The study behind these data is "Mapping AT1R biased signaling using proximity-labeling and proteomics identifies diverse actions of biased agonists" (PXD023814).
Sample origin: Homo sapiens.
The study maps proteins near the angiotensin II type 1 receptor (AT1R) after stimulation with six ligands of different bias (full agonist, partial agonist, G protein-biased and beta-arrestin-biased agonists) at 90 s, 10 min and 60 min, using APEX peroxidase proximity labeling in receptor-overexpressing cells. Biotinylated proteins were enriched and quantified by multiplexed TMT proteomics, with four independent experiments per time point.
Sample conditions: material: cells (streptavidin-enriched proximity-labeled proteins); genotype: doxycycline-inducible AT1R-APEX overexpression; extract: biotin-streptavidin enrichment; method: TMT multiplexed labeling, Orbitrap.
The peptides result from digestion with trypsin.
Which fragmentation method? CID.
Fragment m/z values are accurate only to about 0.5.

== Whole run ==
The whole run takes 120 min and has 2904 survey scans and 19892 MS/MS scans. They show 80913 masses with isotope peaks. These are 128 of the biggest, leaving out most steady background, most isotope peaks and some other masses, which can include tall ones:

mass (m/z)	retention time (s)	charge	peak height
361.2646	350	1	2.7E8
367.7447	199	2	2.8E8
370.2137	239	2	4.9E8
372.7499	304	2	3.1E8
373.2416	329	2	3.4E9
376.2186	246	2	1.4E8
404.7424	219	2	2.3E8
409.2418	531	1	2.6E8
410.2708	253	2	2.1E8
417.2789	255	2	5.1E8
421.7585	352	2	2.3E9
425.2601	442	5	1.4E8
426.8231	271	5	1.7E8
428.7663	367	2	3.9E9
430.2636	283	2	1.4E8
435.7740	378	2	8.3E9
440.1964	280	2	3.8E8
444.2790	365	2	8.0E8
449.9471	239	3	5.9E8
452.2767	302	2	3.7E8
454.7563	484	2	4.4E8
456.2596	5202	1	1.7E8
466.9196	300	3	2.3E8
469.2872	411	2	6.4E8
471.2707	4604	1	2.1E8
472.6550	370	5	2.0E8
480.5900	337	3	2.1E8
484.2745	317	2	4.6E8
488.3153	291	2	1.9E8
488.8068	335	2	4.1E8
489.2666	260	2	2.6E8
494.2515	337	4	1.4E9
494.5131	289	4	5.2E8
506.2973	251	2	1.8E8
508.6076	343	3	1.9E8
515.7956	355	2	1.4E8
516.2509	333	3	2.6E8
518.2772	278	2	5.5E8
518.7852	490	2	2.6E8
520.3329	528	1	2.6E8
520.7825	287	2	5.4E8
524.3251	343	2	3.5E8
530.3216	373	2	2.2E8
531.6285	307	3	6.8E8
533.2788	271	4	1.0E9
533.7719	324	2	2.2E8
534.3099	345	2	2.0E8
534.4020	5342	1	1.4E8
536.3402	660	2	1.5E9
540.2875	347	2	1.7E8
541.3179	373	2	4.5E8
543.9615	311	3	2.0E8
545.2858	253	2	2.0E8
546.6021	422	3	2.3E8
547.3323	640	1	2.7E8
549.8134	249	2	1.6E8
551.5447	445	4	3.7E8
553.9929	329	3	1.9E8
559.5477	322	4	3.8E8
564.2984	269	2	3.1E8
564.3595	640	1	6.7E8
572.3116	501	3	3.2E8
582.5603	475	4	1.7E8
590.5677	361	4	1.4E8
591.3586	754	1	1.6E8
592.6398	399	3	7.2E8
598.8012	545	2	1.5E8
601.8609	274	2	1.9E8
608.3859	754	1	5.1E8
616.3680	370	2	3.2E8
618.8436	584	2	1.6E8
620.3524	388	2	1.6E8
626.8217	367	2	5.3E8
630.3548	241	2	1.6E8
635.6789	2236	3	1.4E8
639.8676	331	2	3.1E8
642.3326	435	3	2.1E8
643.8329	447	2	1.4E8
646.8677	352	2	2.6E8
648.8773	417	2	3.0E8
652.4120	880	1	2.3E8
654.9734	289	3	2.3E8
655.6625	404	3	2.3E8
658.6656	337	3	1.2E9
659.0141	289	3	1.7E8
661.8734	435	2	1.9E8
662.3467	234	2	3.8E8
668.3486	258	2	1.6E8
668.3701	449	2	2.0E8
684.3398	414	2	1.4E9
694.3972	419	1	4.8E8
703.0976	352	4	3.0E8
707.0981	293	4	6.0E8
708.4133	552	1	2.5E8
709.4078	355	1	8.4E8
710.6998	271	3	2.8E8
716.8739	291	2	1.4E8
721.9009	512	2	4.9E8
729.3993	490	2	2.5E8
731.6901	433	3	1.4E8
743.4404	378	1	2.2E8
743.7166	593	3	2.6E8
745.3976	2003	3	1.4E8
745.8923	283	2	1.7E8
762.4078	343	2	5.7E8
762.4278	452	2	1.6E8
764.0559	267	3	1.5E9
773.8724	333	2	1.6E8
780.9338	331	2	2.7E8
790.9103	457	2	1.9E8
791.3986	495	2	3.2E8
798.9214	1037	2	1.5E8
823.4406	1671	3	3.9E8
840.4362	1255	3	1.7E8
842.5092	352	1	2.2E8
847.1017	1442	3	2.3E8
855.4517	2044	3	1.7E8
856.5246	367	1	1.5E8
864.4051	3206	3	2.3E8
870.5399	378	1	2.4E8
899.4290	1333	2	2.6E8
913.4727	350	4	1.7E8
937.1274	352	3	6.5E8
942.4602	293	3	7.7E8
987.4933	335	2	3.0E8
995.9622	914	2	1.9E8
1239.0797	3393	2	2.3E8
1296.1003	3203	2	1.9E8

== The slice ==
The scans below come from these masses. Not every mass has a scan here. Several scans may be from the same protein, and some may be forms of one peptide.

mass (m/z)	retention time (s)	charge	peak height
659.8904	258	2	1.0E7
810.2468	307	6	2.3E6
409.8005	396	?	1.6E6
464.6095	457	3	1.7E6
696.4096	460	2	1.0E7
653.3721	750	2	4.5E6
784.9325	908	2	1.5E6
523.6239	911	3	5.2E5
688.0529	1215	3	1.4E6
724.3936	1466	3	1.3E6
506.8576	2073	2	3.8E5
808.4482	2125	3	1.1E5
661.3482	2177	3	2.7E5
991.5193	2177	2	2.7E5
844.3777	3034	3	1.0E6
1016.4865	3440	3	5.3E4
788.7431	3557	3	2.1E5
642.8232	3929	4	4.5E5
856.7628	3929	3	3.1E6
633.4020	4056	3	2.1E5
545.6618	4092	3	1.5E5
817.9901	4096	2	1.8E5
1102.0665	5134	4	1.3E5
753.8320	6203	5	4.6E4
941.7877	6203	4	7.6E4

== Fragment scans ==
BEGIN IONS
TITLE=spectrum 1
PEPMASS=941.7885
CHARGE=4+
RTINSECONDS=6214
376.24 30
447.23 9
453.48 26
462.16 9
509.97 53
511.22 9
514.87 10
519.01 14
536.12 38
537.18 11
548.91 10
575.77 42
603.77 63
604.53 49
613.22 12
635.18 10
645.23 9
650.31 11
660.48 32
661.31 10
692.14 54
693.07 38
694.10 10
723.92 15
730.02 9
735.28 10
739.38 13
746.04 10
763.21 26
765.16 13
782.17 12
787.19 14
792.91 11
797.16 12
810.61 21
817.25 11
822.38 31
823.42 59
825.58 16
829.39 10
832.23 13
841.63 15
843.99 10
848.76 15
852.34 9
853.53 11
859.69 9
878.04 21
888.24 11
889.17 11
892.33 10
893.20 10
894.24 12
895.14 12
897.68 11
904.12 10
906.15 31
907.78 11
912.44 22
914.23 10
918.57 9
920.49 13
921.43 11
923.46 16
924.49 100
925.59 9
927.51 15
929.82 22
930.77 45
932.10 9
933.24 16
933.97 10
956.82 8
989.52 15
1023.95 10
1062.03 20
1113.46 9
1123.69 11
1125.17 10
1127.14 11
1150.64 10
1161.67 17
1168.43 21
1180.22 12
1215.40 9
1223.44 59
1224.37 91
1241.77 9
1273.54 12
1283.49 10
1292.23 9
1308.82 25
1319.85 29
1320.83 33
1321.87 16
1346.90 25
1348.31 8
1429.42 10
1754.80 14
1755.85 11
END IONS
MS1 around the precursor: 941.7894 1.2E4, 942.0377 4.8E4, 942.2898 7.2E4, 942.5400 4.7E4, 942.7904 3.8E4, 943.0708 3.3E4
Potential peptides:
1. (+229.16)-GLLPLVTILGLPNLPIDFPTSAAC(+57.02)QAVAGVC(+57.02)K(+229.16)	high
Ion assignments: y1+ 376.24, y2+ 536.12, y2+ isotope 537.18, b10++ 603.77, y3+ 635.18, b11++ 660.48, y4+ 692.14, y5+ 763.21, b6+ 822.38, b16-H2O++ 918.57, b7+ 923.46, b16++ 927.51, y7+ 933.24, y21++ 1223.44, b11+ 1319.85

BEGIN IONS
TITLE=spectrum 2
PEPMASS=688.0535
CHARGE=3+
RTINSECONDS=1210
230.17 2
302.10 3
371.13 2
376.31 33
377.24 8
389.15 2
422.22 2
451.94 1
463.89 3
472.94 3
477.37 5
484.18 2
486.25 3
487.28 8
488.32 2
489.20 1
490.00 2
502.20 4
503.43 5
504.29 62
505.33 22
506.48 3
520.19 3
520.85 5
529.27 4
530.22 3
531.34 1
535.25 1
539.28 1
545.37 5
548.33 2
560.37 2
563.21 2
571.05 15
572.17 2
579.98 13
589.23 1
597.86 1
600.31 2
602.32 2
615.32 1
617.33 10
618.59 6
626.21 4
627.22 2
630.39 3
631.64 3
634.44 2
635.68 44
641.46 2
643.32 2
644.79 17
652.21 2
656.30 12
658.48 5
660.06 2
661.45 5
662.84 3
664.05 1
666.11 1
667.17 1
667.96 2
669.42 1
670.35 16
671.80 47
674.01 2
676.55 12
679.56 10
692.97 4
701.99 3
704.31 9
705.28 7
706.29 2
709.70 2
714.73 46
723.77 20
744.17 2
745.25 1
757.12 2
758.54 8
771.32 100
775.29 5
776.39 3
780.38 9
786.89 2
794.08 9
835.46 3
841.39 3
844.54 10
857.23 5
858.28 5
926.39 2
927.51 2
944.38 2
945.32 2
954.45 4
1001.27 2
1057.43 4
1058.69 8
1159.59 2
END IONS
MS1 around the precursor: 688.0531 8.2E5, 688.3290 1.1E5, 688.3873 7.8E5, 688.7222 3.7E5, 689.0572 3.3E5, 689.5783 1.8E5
Potential peptides:
1. (+229.16)-EQQELSLTEASLQK(+229.16)	very high
Ion assignments: y1+ 376.31, y1+ isotope 377.24, y2-H2O+ 486.25, b2+ 487.28, b2+ isotope 488.32, y7++ 503.43, y2+ 504.29, y2+ isotope 505.33, b7++ 529.27, b8-H2O++ 571.05, b8++ 579.98, y3-NH3+ 600.31, y3+ 617.33, b9-H2O++ 635.68, b9++ 644.79, y10++ 660.06, y4+ 704.31, b11-H2O++ 714.73, b11++ 723.77, b7+ 1057.43

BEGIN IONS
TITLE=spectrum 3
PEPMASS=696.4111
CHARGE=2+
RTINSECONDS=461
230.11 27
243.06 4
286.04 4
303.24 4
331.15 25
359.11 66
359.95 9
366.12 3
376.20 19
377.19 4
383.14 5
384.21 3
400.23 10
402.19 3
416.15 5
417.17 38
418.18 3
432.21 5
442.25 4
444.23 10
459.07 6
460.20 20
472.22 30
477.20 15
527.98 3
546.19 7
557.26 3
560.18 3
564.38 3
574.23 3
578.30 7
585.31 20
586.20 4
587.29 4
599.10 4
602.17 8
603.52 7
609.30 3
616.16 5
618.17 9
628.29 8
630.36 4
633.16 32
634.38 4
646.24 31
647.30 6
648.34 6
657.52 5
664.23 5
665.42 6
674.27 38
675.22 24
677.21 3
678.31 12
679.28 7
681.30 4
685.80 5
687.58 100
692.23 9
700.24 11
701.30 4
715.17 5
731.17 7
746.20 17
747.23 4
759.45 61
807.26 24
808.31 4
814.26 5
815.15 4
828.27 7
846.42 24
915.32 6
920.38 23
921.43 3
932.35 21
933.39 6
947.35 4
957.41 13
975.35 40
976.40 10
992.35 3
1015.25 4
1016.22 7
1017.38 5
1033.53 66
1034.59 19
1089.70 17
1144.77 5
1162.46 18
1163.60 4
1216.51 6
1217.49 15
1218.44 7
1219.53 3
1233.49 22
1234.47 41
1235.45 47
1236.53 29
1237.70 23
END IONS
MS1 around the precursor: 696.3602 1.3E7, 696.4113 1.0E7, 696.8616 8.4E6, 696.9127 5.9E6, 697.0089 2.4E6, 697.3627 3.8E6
Potential peptides:
1. (+229.16)-EIIDNTTK(+229.16)	very high
Ion assignments: a1+ 331.15, b1+ 359.11, b1+ isotope 359.95, y1+ 376.20, y1+ isotope 377.19, a2+ 444.23, y2-NH3+ 460.20, b2+ 472.22, y2+ 477.20, a3+ 557.26, y3+ 578.30, b3+ 585.31, b3+ isotope 586.20, p-H2O++ 687.58, y4+ 692.23, b4+ 700.24, b4+ isotope 701.30, y5+ 807.26, y5+ isotope 808.31, y6+ 920.38, y6+ isotope 921.43, y7+ 1033.53, y7+ isotope 1034.59

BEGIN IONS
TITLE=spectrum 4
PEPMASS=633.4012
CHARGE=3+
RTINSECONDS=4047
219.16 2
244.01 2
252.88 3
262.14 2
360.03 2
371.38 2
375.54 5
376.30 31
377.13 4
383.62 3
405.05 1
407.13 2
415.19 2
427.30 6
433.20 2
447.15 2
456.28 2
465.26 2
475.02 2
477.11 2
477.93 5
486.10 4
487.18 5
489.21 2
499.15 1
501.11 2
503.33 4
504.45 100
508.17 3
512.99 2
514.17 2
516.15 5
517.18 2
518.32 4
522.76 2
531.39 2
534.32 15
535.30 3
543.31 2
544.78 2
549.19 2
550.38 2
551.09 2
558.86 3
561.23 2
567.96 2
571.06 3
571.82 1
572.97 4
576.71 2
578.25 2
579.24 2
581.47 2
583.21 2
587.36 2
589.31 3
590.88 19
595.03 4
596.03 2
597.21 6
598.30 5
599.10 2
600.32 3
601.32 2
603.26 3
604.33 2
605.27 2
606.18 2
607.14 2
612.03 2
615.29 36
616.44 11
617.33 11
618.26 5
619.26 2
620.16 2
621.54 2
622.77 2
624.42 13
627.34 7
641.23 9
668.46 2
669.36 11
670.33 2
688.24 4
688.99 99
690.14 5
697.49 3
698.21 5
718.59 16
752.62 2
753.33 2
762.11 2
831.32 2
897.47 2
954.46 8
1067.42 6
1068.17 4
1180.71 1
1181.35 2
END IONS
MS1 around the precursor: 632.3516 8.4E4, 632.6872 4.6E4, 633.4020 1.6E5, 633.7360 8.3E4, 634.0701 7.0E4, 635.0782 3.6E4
Potential peptides:
1. (+229.16)-ILNVPMGLLTIQK(+229.16)	very high
Ion assignments: y1+ 376.30, y1+ isotope 377.13, y2+ 504.45, b8++ 534.32, b9++ 590.88, y3-NH3+ 600.32, y9++ 615.29, b10++ 641.23, b4+ 669.36, b4+ isotope 670.33, b11-H2O++ 688.99, y4+ 718.59, b6+ 897.47, b7+ 954.46

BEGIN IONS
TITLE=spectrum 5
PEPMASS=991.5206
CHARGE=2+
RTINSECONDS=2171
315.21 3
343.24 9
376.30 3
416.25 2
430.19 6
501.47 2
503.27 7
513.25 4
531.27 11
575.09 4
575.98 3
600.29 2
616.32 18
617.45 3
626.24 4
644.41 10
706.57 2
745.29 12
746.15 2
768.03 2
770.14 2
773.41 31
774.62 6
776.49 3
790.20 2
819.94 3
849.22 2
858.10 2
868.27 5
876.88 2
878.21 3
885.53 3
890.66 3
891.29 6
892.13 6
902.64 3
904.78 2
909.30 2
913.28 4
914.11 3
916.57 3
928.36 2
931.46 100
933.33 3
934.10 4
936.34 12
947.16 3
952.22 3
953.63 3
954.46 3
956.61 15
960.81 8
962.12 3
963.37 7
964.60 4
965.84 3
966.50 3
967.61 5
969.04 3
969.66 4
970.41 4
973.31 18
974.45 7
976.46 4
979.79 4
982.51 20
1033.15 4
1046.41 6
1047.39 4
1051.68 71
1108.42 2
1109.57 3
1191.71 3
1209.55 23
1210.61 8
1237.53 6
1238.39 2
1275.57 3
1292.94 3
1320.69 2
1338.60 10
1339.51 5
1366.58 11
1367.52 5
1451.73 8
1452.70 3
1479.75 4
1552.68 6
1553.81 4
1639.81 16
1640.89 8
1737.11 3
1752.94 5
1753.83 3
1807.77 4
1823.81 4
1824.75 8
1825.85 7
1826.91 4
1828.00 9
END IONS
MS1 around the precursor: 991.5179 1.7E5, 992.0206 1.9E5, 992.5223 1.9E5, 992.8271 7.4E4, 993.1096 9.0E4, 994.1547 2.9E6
Potential peptides:
1. (+229.16)-LSTLEYDGEEISGLAR	very high
Ion assignments: a1+ 315.21, b1+ 343.24, y4+ 416.25, b2+ 430.19, b3-H2O+ 513.25, b3+ 531.27, y6+ 616.32, y6+ isotope 617.45, b4+ 644.41, y7+ 745.29, y7+ isotope 746.15, b5+ 773.41, y9+ 931.46, b6+ 936.34, p-H2O++ 982.51, y10+ 1046.41, y10+ isotope 1047.39, b7+ 1051.68, y11+ 1209.55, y11+ isotope 1210.61, b9+ 1237.53, b9+ isotope 1238.39, y12+ 1338.60, y12+ isotope 1339.51, b10+ 1366.58, b10+ isotope 1367.52, y13+ 1451.73, y13+ isotope 1452.70, b11+ 1479.75, y14+ 1552.68, y14+ isotope 1553.81, y15+ 1639.81, y15+ isotope 1640.89

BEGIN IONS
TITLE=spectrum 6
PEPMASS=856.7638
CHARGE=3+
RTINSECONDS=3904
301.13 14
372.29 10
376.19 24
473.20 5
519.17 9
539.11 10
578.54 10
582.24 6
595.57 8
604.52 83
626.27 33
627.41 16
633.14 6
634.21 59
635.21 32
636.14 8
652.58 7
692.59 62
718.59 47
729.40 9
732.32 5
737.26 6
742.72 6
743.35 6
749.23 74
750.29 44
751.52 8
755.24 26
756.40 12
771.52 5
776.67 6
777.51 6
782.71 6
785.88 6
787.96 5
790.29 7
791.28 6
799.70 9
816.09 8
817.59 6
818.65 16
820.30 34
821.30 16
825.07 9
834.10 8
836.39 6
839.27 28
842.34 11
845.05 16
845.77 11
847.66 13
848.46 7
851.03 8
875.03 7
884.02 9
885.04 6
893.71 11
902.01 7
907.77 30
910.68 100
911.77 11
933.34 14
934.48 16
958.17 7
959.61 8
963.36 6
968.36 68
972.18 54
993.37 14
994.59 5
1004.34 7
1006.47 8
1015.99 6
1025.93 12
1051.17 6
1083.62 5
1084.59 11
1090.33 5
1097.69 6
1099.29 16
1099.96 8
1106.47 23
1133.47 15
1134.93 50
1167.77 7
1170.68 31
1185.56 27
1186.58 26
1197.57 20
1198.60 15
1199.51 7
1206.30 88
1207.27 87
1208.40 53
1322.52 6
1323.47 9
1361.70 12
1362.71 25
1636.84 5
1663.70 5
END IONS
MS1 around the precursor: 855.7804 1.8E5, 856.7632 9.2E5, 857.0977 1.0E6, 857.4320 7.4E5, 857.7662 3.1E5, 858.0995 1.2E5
Potential peptides:
1. (+229.16)-AAFDDAIAELDTLSEESYK(+229.16), carrying a sodium ion in place of a proton (+21.982 Da) at an undetermined site	high
Ion assignments: b1+ 301.13, y1+ 376.19, b3+ 519.17, y2+ 539.11, y8++ 604.52, y3+ 626.27, y3+ isotope 627.41, b4+ 634.21, b4+ isotope 635.21, y10++ 718.59, y4-H2O+ 737.26, b5+ 749.23, b5+ isotope 750.29, y4+ 755.24, y4+ isotope 756.40, y11++ 782.71, y12++ 818.65, b6+ 820.30, b6+ isotope 821.30, p-H2O+++ 851.03, y13++ 875.03, b15++ 907.77, y14++ 910.68, b7+ 933.34, y15++ 968.36, b16++ 972.18, y6+ 993.37, b8+ 1004.34, b17-H2O++ 1006.47, y16++ 1025.93, y17++ 1099.29, y7+ 1106.47, b9+ 1133.47, y18++ 1134.93, y9+ 1322.52, b11+ 1361.70

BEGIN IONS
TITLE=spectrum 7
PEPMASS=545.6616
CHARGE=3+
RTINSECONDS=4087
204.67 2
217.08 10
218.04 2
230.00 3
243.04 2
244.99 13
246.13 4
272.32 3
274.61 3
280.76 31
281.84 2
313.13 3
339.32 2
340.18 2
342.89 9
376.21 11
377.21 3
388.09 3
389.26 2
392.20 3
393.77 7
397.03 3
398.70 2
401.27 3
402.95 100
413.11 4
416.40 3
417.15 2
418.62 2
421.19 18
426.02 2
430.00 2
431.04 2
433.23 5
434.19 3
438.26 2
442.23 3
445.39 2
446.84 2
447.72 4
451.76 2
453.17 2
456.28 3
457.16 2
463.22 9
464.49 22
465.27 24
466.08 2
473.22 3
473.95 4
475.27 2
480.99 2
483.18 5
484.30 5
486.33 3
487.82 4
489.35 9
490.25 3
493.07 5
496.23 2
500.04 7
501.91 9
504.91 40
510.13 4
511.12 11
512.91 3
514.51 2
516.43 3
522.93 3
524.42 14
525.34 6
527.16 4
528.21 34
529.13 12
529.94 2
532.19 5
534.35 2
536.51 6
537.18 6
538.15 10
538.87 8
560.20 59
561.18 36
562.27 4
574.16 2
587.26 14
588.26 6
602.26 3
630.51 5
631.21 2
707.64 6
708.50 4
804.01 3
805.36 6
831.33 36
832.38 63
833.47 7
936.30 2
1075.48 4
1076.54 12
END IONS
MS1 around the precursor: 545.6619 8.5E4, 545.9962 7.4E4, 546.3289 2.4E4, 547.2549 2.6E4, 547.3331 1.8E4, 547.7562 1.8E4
Potential peptides:
1. (+229.16)-FPLPFPFPSK(+229.16)	very high
Ion assignments: y3++ 280.76, b4++ 342.89, y1+ 376.21, y5++ 402.95, y2+ 463.22, b6++ 465.27, b7++ 538.15, y3+ 560.20, b3+ 587.26, b3+ isotope 588.26, b5+ 831.33, b7+ 1075.48

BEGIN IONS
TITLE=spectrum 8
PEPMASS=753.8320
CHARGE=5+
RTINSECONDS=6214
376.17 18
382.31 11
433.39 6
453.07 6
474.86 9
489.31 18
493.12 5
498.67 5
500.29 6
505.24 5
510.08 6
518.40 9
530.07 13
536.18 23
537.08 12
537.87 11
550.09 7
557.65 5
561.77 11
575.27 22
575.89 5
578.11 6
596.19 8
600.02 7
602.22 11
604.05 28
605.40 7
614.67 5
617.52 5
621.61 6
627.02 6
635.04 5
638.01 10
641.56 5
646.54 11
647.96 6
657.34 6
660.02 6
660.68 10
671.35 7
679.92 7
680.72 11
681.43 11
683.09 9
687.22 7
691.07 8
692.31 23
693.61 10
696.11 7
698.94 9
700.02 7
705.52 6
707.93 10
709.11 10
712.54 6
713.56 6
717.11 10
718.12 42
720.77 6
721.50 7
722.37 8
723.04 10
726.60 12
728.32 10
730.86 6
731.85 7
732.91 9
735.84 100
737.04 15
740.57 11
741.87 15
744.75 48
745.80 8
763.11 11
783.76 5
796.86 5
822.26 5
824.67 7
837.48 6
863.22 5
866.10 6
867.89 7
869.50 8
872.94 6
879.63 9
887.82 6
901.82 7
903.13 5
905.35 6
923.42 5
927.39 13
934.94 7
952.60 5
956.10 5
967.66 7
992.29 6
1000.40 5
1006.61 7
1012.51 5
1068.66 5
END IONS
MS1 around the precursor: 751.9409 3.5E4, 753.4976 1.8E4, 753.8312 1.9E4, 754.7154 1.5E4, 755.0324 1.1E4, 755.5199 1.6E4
Potential peptides:
1. (+229.16)-GLLPLVTILGLPNLPIDFPTSAAC(+57.02)QAVAGVC(+57.02)K(+229.16) as its M+1 isotope	high
Ion assignments: y1+ 376.17, y5++ or b2-H2O+ 382.31, y2+ 536.18, y4+ 692.31, b7+ 923.42, b16++ 927.39

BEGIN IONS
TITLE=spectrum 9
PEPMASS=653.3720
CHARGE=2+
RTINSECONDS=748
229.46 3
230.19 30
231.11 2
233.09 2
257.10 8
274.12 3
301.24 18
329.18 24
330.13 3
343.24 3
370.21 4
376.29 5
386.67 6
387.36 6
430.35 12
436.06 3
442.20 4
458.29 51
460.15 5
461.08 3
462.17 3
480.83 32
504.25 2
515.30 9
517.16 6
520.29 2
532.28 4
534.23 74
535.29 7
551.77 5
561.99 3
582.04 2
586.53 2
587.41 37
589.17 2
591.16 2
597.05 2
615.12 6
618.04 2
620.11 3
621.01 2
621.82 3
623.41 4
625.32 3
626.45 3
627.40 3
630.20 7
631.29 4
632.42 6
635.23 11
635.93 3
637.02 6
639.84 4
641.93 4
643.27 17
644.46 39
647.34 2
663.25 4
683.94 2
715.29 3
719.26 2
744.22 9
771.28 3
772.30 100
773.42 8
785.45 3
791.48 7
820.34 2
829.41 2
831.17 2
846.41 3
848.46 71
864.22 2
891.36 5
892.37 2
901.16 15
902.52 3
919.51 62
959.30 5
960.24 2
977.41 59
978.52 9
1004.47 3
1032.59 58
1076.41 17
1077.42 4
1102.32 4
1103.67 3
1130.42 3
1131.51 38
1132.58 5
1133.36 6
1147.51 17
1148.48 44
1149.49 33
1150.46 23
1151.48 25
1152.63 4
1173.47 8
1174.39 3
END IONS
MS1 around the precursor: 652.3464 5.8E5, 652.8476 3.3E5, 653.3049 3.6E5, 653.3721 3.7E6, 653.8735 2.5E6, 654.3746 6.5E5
Potential peptides:
1. (+229.16)-VEGQEFIVR	very high
Ion assignments: y2-NH3+ 257.10, y2+ 274.12, a1+ 301.24, b1+ 329.18, y3-NH3+ 370.21, a2+ 430.35, b2+ 458.29, b3+ 515.30, y4+ 534.23, y4+ isotope 535.29, b4-H2O+ 625.32, b4+ 643.27, p-H2O++ 644.46, y5+ 663.25, b5+ 772.30, b5+ isotope 773.42, y7+ 848.46, b6+ 919.51, y8+ 977.41, y8+ isotope 978.52, b7+ 1032.59, b8+ 1131.51, b8+ isotope 1132.58

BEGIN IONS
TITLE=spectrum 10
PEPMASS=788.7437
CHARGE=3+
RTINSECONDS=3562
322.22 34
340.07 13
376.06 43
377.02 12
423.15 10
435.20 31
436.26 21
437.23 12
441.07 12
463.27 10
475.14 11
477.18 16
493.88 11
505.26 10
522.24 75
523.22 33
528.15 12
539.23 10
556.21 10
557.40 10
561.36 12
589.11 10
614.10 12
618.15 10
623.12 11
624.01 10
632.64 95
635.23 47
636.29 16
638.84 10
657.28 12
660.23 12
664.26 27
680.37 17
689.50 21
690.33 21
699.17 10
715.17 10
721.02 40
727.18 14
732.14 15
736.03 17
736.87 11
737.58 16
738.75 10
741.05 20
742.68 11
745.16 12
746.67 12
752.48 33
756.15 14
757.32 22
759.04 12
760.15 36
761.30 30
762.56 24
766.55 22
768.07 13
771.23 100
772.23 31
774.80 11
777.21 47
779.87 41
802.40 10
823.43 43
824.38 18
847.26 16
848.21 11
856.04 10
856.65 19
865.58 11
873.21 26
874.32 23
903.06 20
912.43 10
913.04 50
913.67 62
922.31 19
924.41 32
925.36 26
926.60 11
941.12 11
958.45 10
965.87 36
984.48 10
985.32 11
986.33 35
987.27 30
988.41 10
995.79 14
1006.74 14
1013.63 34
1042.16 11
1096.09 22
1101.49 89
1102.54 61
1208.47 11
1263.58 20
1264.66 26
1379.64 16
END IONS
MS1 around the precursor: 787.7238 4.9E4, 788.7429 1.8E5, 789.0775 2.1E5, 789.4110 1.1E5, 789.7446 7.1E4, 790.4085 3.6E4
Potential peptides:
1. (+229.16)-DEDGNILDPELTSTISLFR	very high
Ion assignments: y2+ 322.22, y3+ 435.20, y4+ 522.24, y4+ isotope 523.22, b3+ 589.11, y11++ 632.64, y5+ 635.23, y5+ isotope 636.29, b10++ 664.26, b11++ 721.02, b5+ 760.15, b12++ 771.23, y7+ 823.43, y7+ isotope 824.38, b14++ 865.58, b15-H2O++ 913.04, y8+ 924.41, a7+ 958.45, b16++ 965.87, b7+ 986.33, b8+ 1101.49, b8+ isotope 1102.54, y11+ 1263.58

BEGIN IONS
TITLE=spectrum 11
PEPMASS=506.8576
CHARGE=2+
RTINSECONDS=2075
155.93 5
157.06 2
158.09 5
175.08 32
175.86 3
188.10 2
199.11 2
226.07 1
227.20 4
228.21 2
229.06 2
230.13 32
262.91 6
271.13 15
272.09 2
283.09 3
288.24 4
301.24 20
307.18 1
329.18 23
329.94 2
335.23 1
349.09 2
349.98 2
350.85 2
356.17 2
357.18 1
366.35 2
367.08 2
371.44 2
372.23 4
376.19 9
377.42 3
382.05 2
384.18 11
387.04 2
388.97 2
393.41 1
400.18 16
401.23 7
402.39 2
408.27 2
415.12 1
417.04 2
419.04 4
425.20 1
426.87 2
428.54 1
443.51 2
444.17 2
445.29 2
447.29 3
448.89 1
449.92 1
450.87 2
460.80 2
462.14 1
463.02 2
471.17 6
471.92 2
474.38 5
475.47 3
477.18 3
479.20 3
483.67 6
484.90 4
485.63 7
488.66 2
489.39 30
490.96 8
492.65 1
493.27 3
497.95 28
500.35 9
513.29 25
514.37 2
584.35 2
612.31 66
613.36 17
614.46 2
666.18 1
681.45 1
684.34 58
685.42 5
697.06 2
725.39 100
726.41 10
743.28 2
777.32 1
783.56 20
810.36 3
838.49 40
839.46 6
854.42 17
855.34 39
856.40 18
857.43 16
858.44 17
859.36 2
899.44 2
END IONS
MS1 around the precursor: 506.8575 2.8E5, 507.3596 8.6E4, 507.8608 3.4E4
Potential peptides:
1. (+229.16)-VALVLLR	very high
Ion assignments: y1-NH3+ 158.09, y1+ 175.08, y2-NH3+ 271.13, y2+ 288.24, a1+ 301.24, b1+ 329.18, a2+ 372.23, y3-NH3+ 384.18, b2+ 400.18, y3+ 401.23, y3+ isotope 402.39, p-H2O++ 497.95, y4+ 500.35, b3+ 513.29, b3+ isotope 514.37, a4+ 584.35, b4+ 612.31, y5+ 613.36, y5+ isotope 614.46, y6+ 684.34, y6+ isotope 685.42, b5+ 725.39, b5+ isotope 726.41, b6+ 838.49, b6+ isotope 839.46

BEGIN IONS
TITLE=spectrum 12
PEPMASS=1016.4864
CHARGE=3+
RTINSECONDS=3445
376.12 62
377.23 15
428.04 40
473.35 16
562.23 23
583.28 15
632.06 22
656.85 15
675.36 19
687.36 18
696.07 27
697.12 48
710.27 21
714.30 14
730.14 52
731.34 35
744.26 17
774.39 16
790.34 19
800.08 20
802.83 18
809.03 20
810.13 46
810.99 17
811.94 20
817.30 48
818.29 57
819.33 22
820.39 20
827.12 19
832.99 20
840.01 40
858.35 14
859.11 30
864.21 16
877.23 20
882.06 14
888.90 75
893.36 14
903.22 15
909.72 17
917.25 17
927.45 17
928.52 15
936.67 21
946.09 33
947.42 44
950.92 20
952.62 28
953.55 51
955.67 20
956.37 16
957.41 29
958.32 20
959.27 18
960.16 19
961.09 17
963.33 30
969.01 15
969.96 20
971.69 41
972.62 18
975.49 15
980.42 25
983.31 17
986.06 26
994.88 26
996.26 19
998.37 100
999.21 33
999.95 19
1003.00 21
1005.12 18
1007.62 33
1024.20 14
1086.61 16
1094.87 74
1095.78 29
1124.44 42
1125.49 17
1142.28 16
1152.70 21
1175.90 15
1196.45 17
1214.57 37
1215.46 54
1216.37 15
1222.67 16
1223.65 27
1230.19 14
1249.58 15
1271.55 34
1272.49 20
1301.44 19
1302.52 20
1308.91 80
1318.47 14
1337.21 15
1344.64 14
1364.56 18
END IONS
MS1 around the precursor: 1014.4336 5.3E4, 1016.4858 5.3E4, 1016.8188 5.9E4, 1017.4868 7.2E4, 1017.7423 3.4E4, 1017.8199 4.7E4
Potential peptides:
1. (+42.01)-MEEPQSDPSVEPPLSQETFSDLWK(+229.16)	very high
Ion assignments: y1+ 376.12, y1+ isotope 377.23, y2+ 562.23, y3+ 675.36, b6+ 744.26, y4+ 790.34, b7+ 859.11, y5+ 877.23, y13++ 888.90, y14++ 953.55, b8+ 956.37, y15++ 1003.00, y17++ 1094.87, b10-H2O+ 1124.44, b10+ 1142.28, y18++ 1152.70, b11+ 1271.55, b11+ isotope 1272.49, y21++ 1308.91

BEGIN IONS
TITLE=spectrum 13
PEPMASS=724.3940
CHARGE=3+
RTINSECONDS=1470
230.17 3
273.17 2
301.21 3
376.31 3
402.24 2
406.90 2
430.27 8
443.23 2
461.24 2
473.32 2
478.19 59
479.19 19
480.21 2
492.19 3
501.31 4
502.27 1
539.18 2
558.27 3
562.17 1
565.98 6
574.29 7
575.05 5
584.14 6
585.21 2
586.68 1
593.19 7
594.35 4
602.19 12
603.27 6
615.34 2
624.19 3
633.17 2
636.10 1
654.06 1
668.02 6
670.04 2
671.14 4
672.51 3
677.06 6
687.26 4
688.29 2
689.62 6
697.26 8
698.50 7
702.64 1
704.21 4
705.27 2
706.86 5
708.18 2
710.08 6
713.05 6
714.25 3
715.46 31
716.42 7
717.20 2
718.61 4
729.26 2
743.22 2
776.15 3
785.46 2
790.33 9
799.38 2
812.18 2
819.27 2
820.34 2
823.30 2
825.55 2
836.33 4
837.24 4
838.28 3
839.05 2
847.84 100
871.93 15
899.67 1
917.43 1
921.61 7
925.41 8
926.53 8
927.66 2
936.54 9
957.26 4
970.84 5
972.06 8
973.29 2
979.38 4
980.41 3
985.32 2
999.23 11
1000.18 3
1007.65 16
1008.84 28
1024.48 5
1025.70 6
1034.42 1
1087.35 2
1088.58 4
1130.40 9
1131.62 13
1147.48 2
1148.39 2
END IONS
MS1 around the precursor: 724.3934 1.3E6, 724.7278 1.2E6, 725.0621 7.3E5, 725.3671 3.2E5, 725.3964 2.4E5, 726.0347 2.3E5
Potential peptides:
1. (+229.16)-AEATIPLVPGRDEDFVGR	very high
Ion assignments: b1+ 301.21, a2+ 402.24, b2+ 430.27, y4+ 478.19, y4+ isotope 479.19, b3+ 501.31, b3+ isotope 502.27, y5+ 593.19, b4+ 602.19, b11++ 668.02, y6-H2O+ 704.21, b5+ 715.46, b5+ isotope 716.42, y14++ 785.46, b13++ 790.33, b14++ 847.84, y16++ 871.93, b7+ 925.41, b17++ 999.23, b8+ 1024.48, y10-NH3+ 1130.40

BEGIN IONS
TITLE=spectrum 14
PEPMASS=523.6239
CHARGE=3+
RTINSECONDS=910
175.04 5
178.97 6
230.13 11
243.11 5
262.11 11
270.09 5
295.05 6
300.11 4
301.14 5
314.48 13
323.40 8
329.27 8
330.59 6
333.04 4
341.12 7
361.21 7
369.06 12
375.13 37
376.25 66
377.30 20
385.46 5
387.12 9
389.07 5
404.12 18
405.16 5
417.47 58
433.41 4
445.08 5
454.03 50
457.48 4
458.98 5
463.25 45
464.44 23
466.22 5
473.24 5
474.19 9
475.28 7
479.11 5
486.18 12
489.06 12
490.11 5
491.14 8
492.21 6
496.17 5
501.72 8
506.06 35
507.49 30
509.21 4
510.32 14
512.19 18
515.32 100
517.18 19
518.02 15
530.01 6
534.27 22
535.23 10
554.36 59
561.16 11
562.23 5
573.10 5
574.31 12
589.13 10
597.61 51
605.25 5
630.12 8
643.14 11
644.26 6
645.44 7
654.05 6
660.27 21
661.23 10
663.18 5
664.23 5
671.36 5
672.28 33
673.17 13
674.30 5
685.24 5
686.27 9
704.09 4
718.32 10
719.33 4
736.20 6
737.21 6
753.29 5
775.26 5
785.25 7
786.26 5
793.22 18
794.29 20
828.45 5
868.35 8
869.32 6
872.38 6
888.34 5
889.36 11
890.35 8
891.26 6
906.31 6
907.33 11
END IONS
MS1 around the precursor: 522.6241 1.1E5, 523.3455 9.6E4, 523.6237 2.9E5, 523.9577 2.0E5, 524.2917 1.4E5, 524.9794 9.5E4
Potential peptides:
1. (+229.16)-YDDLGLEASK(+229.16)	very high
Ion assignments: y1+ 376.25, y1+ isotope 377.30, y6++ 417.47, b6++ 454.03, y2+ 463.25, y7++ 474.19, y3+ 534.27, y3+ isotope 535.23, y9++ 589.13, b9++ 597.61, b4-H2O+ 718.32, b4-H2O+ isotope 719.33, b4+ 736.20, b5+ 793.22, b6+ 906.31

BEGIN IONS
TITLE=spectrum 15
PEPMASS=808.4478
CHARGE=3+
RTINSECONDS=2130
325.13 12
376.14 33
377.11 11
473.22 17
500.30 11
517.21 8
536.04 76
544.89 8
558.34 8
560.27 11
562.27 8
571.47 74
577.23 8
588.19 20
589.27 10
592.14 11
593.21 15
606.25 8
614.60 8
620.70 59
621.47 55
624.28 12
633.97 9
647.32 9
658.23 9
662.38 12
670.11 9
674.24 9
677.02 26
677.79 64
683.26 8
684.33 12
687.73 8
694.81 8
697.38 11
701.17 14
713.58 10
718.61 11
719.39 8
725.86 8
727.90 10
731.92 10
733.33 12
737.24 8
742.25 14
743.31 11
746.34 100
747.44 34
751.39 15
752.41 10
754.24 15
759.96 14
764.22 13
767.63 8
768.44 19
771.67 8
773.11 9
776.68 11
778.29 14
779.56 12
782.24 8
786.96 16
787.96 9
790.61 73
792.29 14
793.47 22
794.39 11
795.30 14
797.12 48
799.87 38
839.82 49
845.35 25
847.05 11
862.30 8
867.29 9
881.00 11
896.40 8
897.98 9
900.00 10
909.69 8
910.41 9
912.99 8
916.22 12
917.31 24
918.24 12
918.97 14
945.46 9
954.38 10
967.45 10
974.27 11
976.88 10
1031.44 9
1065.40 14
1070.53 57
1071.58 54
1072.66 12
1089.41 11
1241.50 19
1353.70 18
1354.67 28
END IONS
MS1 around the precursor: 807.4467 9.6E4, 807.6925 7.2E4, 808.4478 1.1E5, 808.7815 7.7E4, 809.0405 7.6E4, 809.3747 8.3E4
Potential peptides:
1. (+229.16)-VPEEEEGAAVLPGAVPLC(+57.02)K(+229.16)	very high
Ion assignments: y1+ 376.14, y1+ isotope 377.11, y2+ 536.04, b9++ 571.47, b10++ 620.70, y11++ or b11++ 677.79, b4+ 684.33, b12++ 725.86, y4+ 746.34, y4+ isotope 747.44, b13++ 754.24, b5-H2O+ 795.30, b15++ 839.82, y5+ 845.35, y8+ 1070.53, y11+ or b11+ 1353.70

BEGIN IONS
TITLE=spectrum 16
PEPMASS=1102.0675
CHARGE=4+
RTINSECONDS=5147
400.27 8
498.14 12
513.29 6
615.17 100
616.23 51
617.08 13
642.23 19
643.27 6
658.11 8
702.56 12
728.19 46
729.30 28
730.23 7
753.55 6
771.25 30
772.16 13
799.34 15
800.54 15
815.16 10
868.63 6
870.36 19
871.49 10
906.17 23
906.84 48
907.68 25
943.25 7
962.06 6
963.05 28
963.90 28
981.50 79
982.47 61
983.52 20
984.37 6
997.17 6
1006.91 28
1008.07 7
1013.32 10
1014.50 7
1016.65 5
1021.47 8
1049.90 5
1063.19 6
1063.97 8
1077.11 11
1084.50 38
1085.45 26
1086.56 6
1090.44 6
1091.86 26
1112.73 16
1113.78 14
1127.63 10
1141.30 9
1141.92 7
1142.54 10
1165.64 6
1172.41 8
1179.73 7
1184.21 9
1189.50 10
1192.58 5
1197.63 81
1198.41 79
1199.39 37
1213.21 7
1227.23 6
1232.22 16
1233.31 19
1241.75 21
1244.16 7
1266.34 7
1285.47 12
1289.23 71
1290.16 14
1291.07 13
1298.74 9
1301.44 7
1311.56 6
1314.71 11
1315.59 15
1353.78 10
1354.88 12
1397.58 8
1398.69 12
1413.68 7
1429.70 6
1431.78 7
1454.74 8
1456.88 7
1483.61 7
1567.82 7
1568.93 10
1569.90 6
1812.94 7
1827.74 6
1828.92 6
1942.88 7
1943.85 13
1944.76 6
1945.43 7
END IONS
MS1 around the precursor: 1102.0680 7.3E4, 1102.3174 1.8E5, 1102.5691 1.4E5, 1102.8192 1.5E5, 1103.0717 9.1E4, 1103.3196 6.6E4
Potential peptides:
1. (+229.16)-GILEEPLPSTSSEEEDPLAGISLPEGVDPSFLAALPDDIR	very high
Ion assignments: b3+ 513.29, y5+ 615.17, y5+ isotope 616.23, b4+ 642.23, b4+ isotope 643.27, y6+ 728.19, y6+ isotope 729.30, b5+ 771.25, b5+ isotope 772.16, y7+ 799.34, y8+ 870.36, y8+ isotope 871.49, y17++ 906.84, y18++ 963.05, b7+ 981.50, b7+ isotope 982.47, y20++ 1063.19, b18++ 1077.11, y21++ 1091.86, b20++ 1141.30, b9+ 1165.64, b21++ 1197.63, y24++ or b22-H2O++ 1232.22, y12+ 1314.71, b11+ or y26++ 1353.78, y13+ 1429.70, y15-H2O+ 1567.82, b15+ 1827.74, b15+ isotope 1828.92, b16+ 1942.88

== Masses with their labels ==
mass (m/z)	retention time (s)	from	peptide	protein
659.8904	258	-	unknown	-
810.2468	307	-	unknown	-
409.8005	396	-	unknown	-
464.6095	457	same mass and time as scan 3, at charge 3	(+229.16)-EIIDNTTK(+229.16)	MYO10
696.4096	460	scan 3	(+229.16)-EIIDNTTK(+229.16)	MYO10
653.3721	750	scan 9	(+229.16)-VEGQEFIVR	MYO10
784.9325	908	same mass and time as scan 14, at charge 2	(+229.16)-YDDLGLEASK(+229.16)	LIMD1
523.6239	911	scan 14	(+229.16)-YDDLGLEASK(+229.16)	LIMD1
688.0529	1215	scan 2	(+229.16)-EQQELSLTEASLQK(+229.16)	MYO10
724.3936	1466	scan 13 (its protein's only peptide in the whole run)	(+229.16)-AEATIPLVPGRDEDFVGR	NDFIP1 (rests on one peptide)
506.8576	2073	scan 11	(+229.16)-VALVLLR	TBC1D10B
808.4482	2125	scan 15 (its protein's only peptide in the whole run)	(+229.16)-VPEEEEGAAVLPGAVPLC(+57.02)K(+229.16)	MINDY2 (rests on one peptide)
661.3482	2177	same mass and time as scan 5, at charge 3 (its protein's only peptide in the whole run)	(+229.16)-LSTLEYDGEEISGLAR	SEMA6D (rests on one peptide)
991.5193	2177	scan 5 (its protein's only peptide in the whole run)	(+229.16)-LSTLEYDGEEISGLAR	SEMA6D (rests on one peptide)
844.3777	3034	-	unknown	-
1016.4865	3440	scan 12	(+42.01)-MEEPQSDPSVEPPLSQETFSDLWK(+229.16)	TP53
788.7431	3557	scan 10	(+229.16)-DEDGNILDPELTSTISLFR	DOCK1
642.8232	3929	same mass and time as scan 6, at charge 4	(+229.16)-AAFDDAIAELDTLSEESYK(+229.16) plus a sodium ion in place of a proton (+21.982 Da), site not determined	YWHAE
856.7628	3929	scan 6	(+229.16)-AAFDDAIAELDTLSEESYK(+229.16) and a sodium ion in place of a proton (+21.982 Da), position not fixed by the fragments	YWHAE
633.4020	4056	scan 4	(+229.16)-ILNVPMGLLTIQK(+229.16)	DOCK1
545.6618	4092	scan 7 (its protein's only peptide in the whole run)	(+229.16)-FPLPFPFPSK(+229.16)	INTS14 (rests on one peptide)
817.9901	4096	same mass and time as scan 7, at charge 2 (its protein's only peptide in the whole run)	(+229.16)-FPLPFPFPSK(+229.16)	INTS14 (rests on one peptide)
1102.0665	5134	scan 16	(+229.16)-GILEEPLPSTSSEEEDPLAGISLPEGVDPSFLAALPDDIR	HUWE1
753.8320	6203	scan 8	(+229.16)-GLLPLVTILGLPNLPIDFPTSAAC(+57.02)QAVAGVC(+57.02)K(+229.16) as its M+1 isotope	HUWE1
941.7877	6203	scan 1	(+229.16)-GLLPLVTILGLPNLPIDFPTSAAC(+57.02)QAVAGVC(+57.02)K(+229.16)	HUWE1

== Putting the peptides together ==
- Scans 1, 8 and 16: 2 peptides of E3 ubiquitin-protein ligase HUWE1 (HUWE1, Q7Z6Z7). These scans cover residues 798-829 and 2942-2981 of its 4374 residues.
- Scans 2, 3 and 9: 3 peptides of Unconventional myosin-X (MYO10, Q9HD67). These scans cover residues 905-918, 1268-1275 and 1388-1396 of its 2058 residues.
- Scans 4 and 10: 2 peptides of Dedicator of cytokinesis protein 1 (DOCK1, Q14185). These scans cover residues 168-186 and 825-837 of its 1865 residues.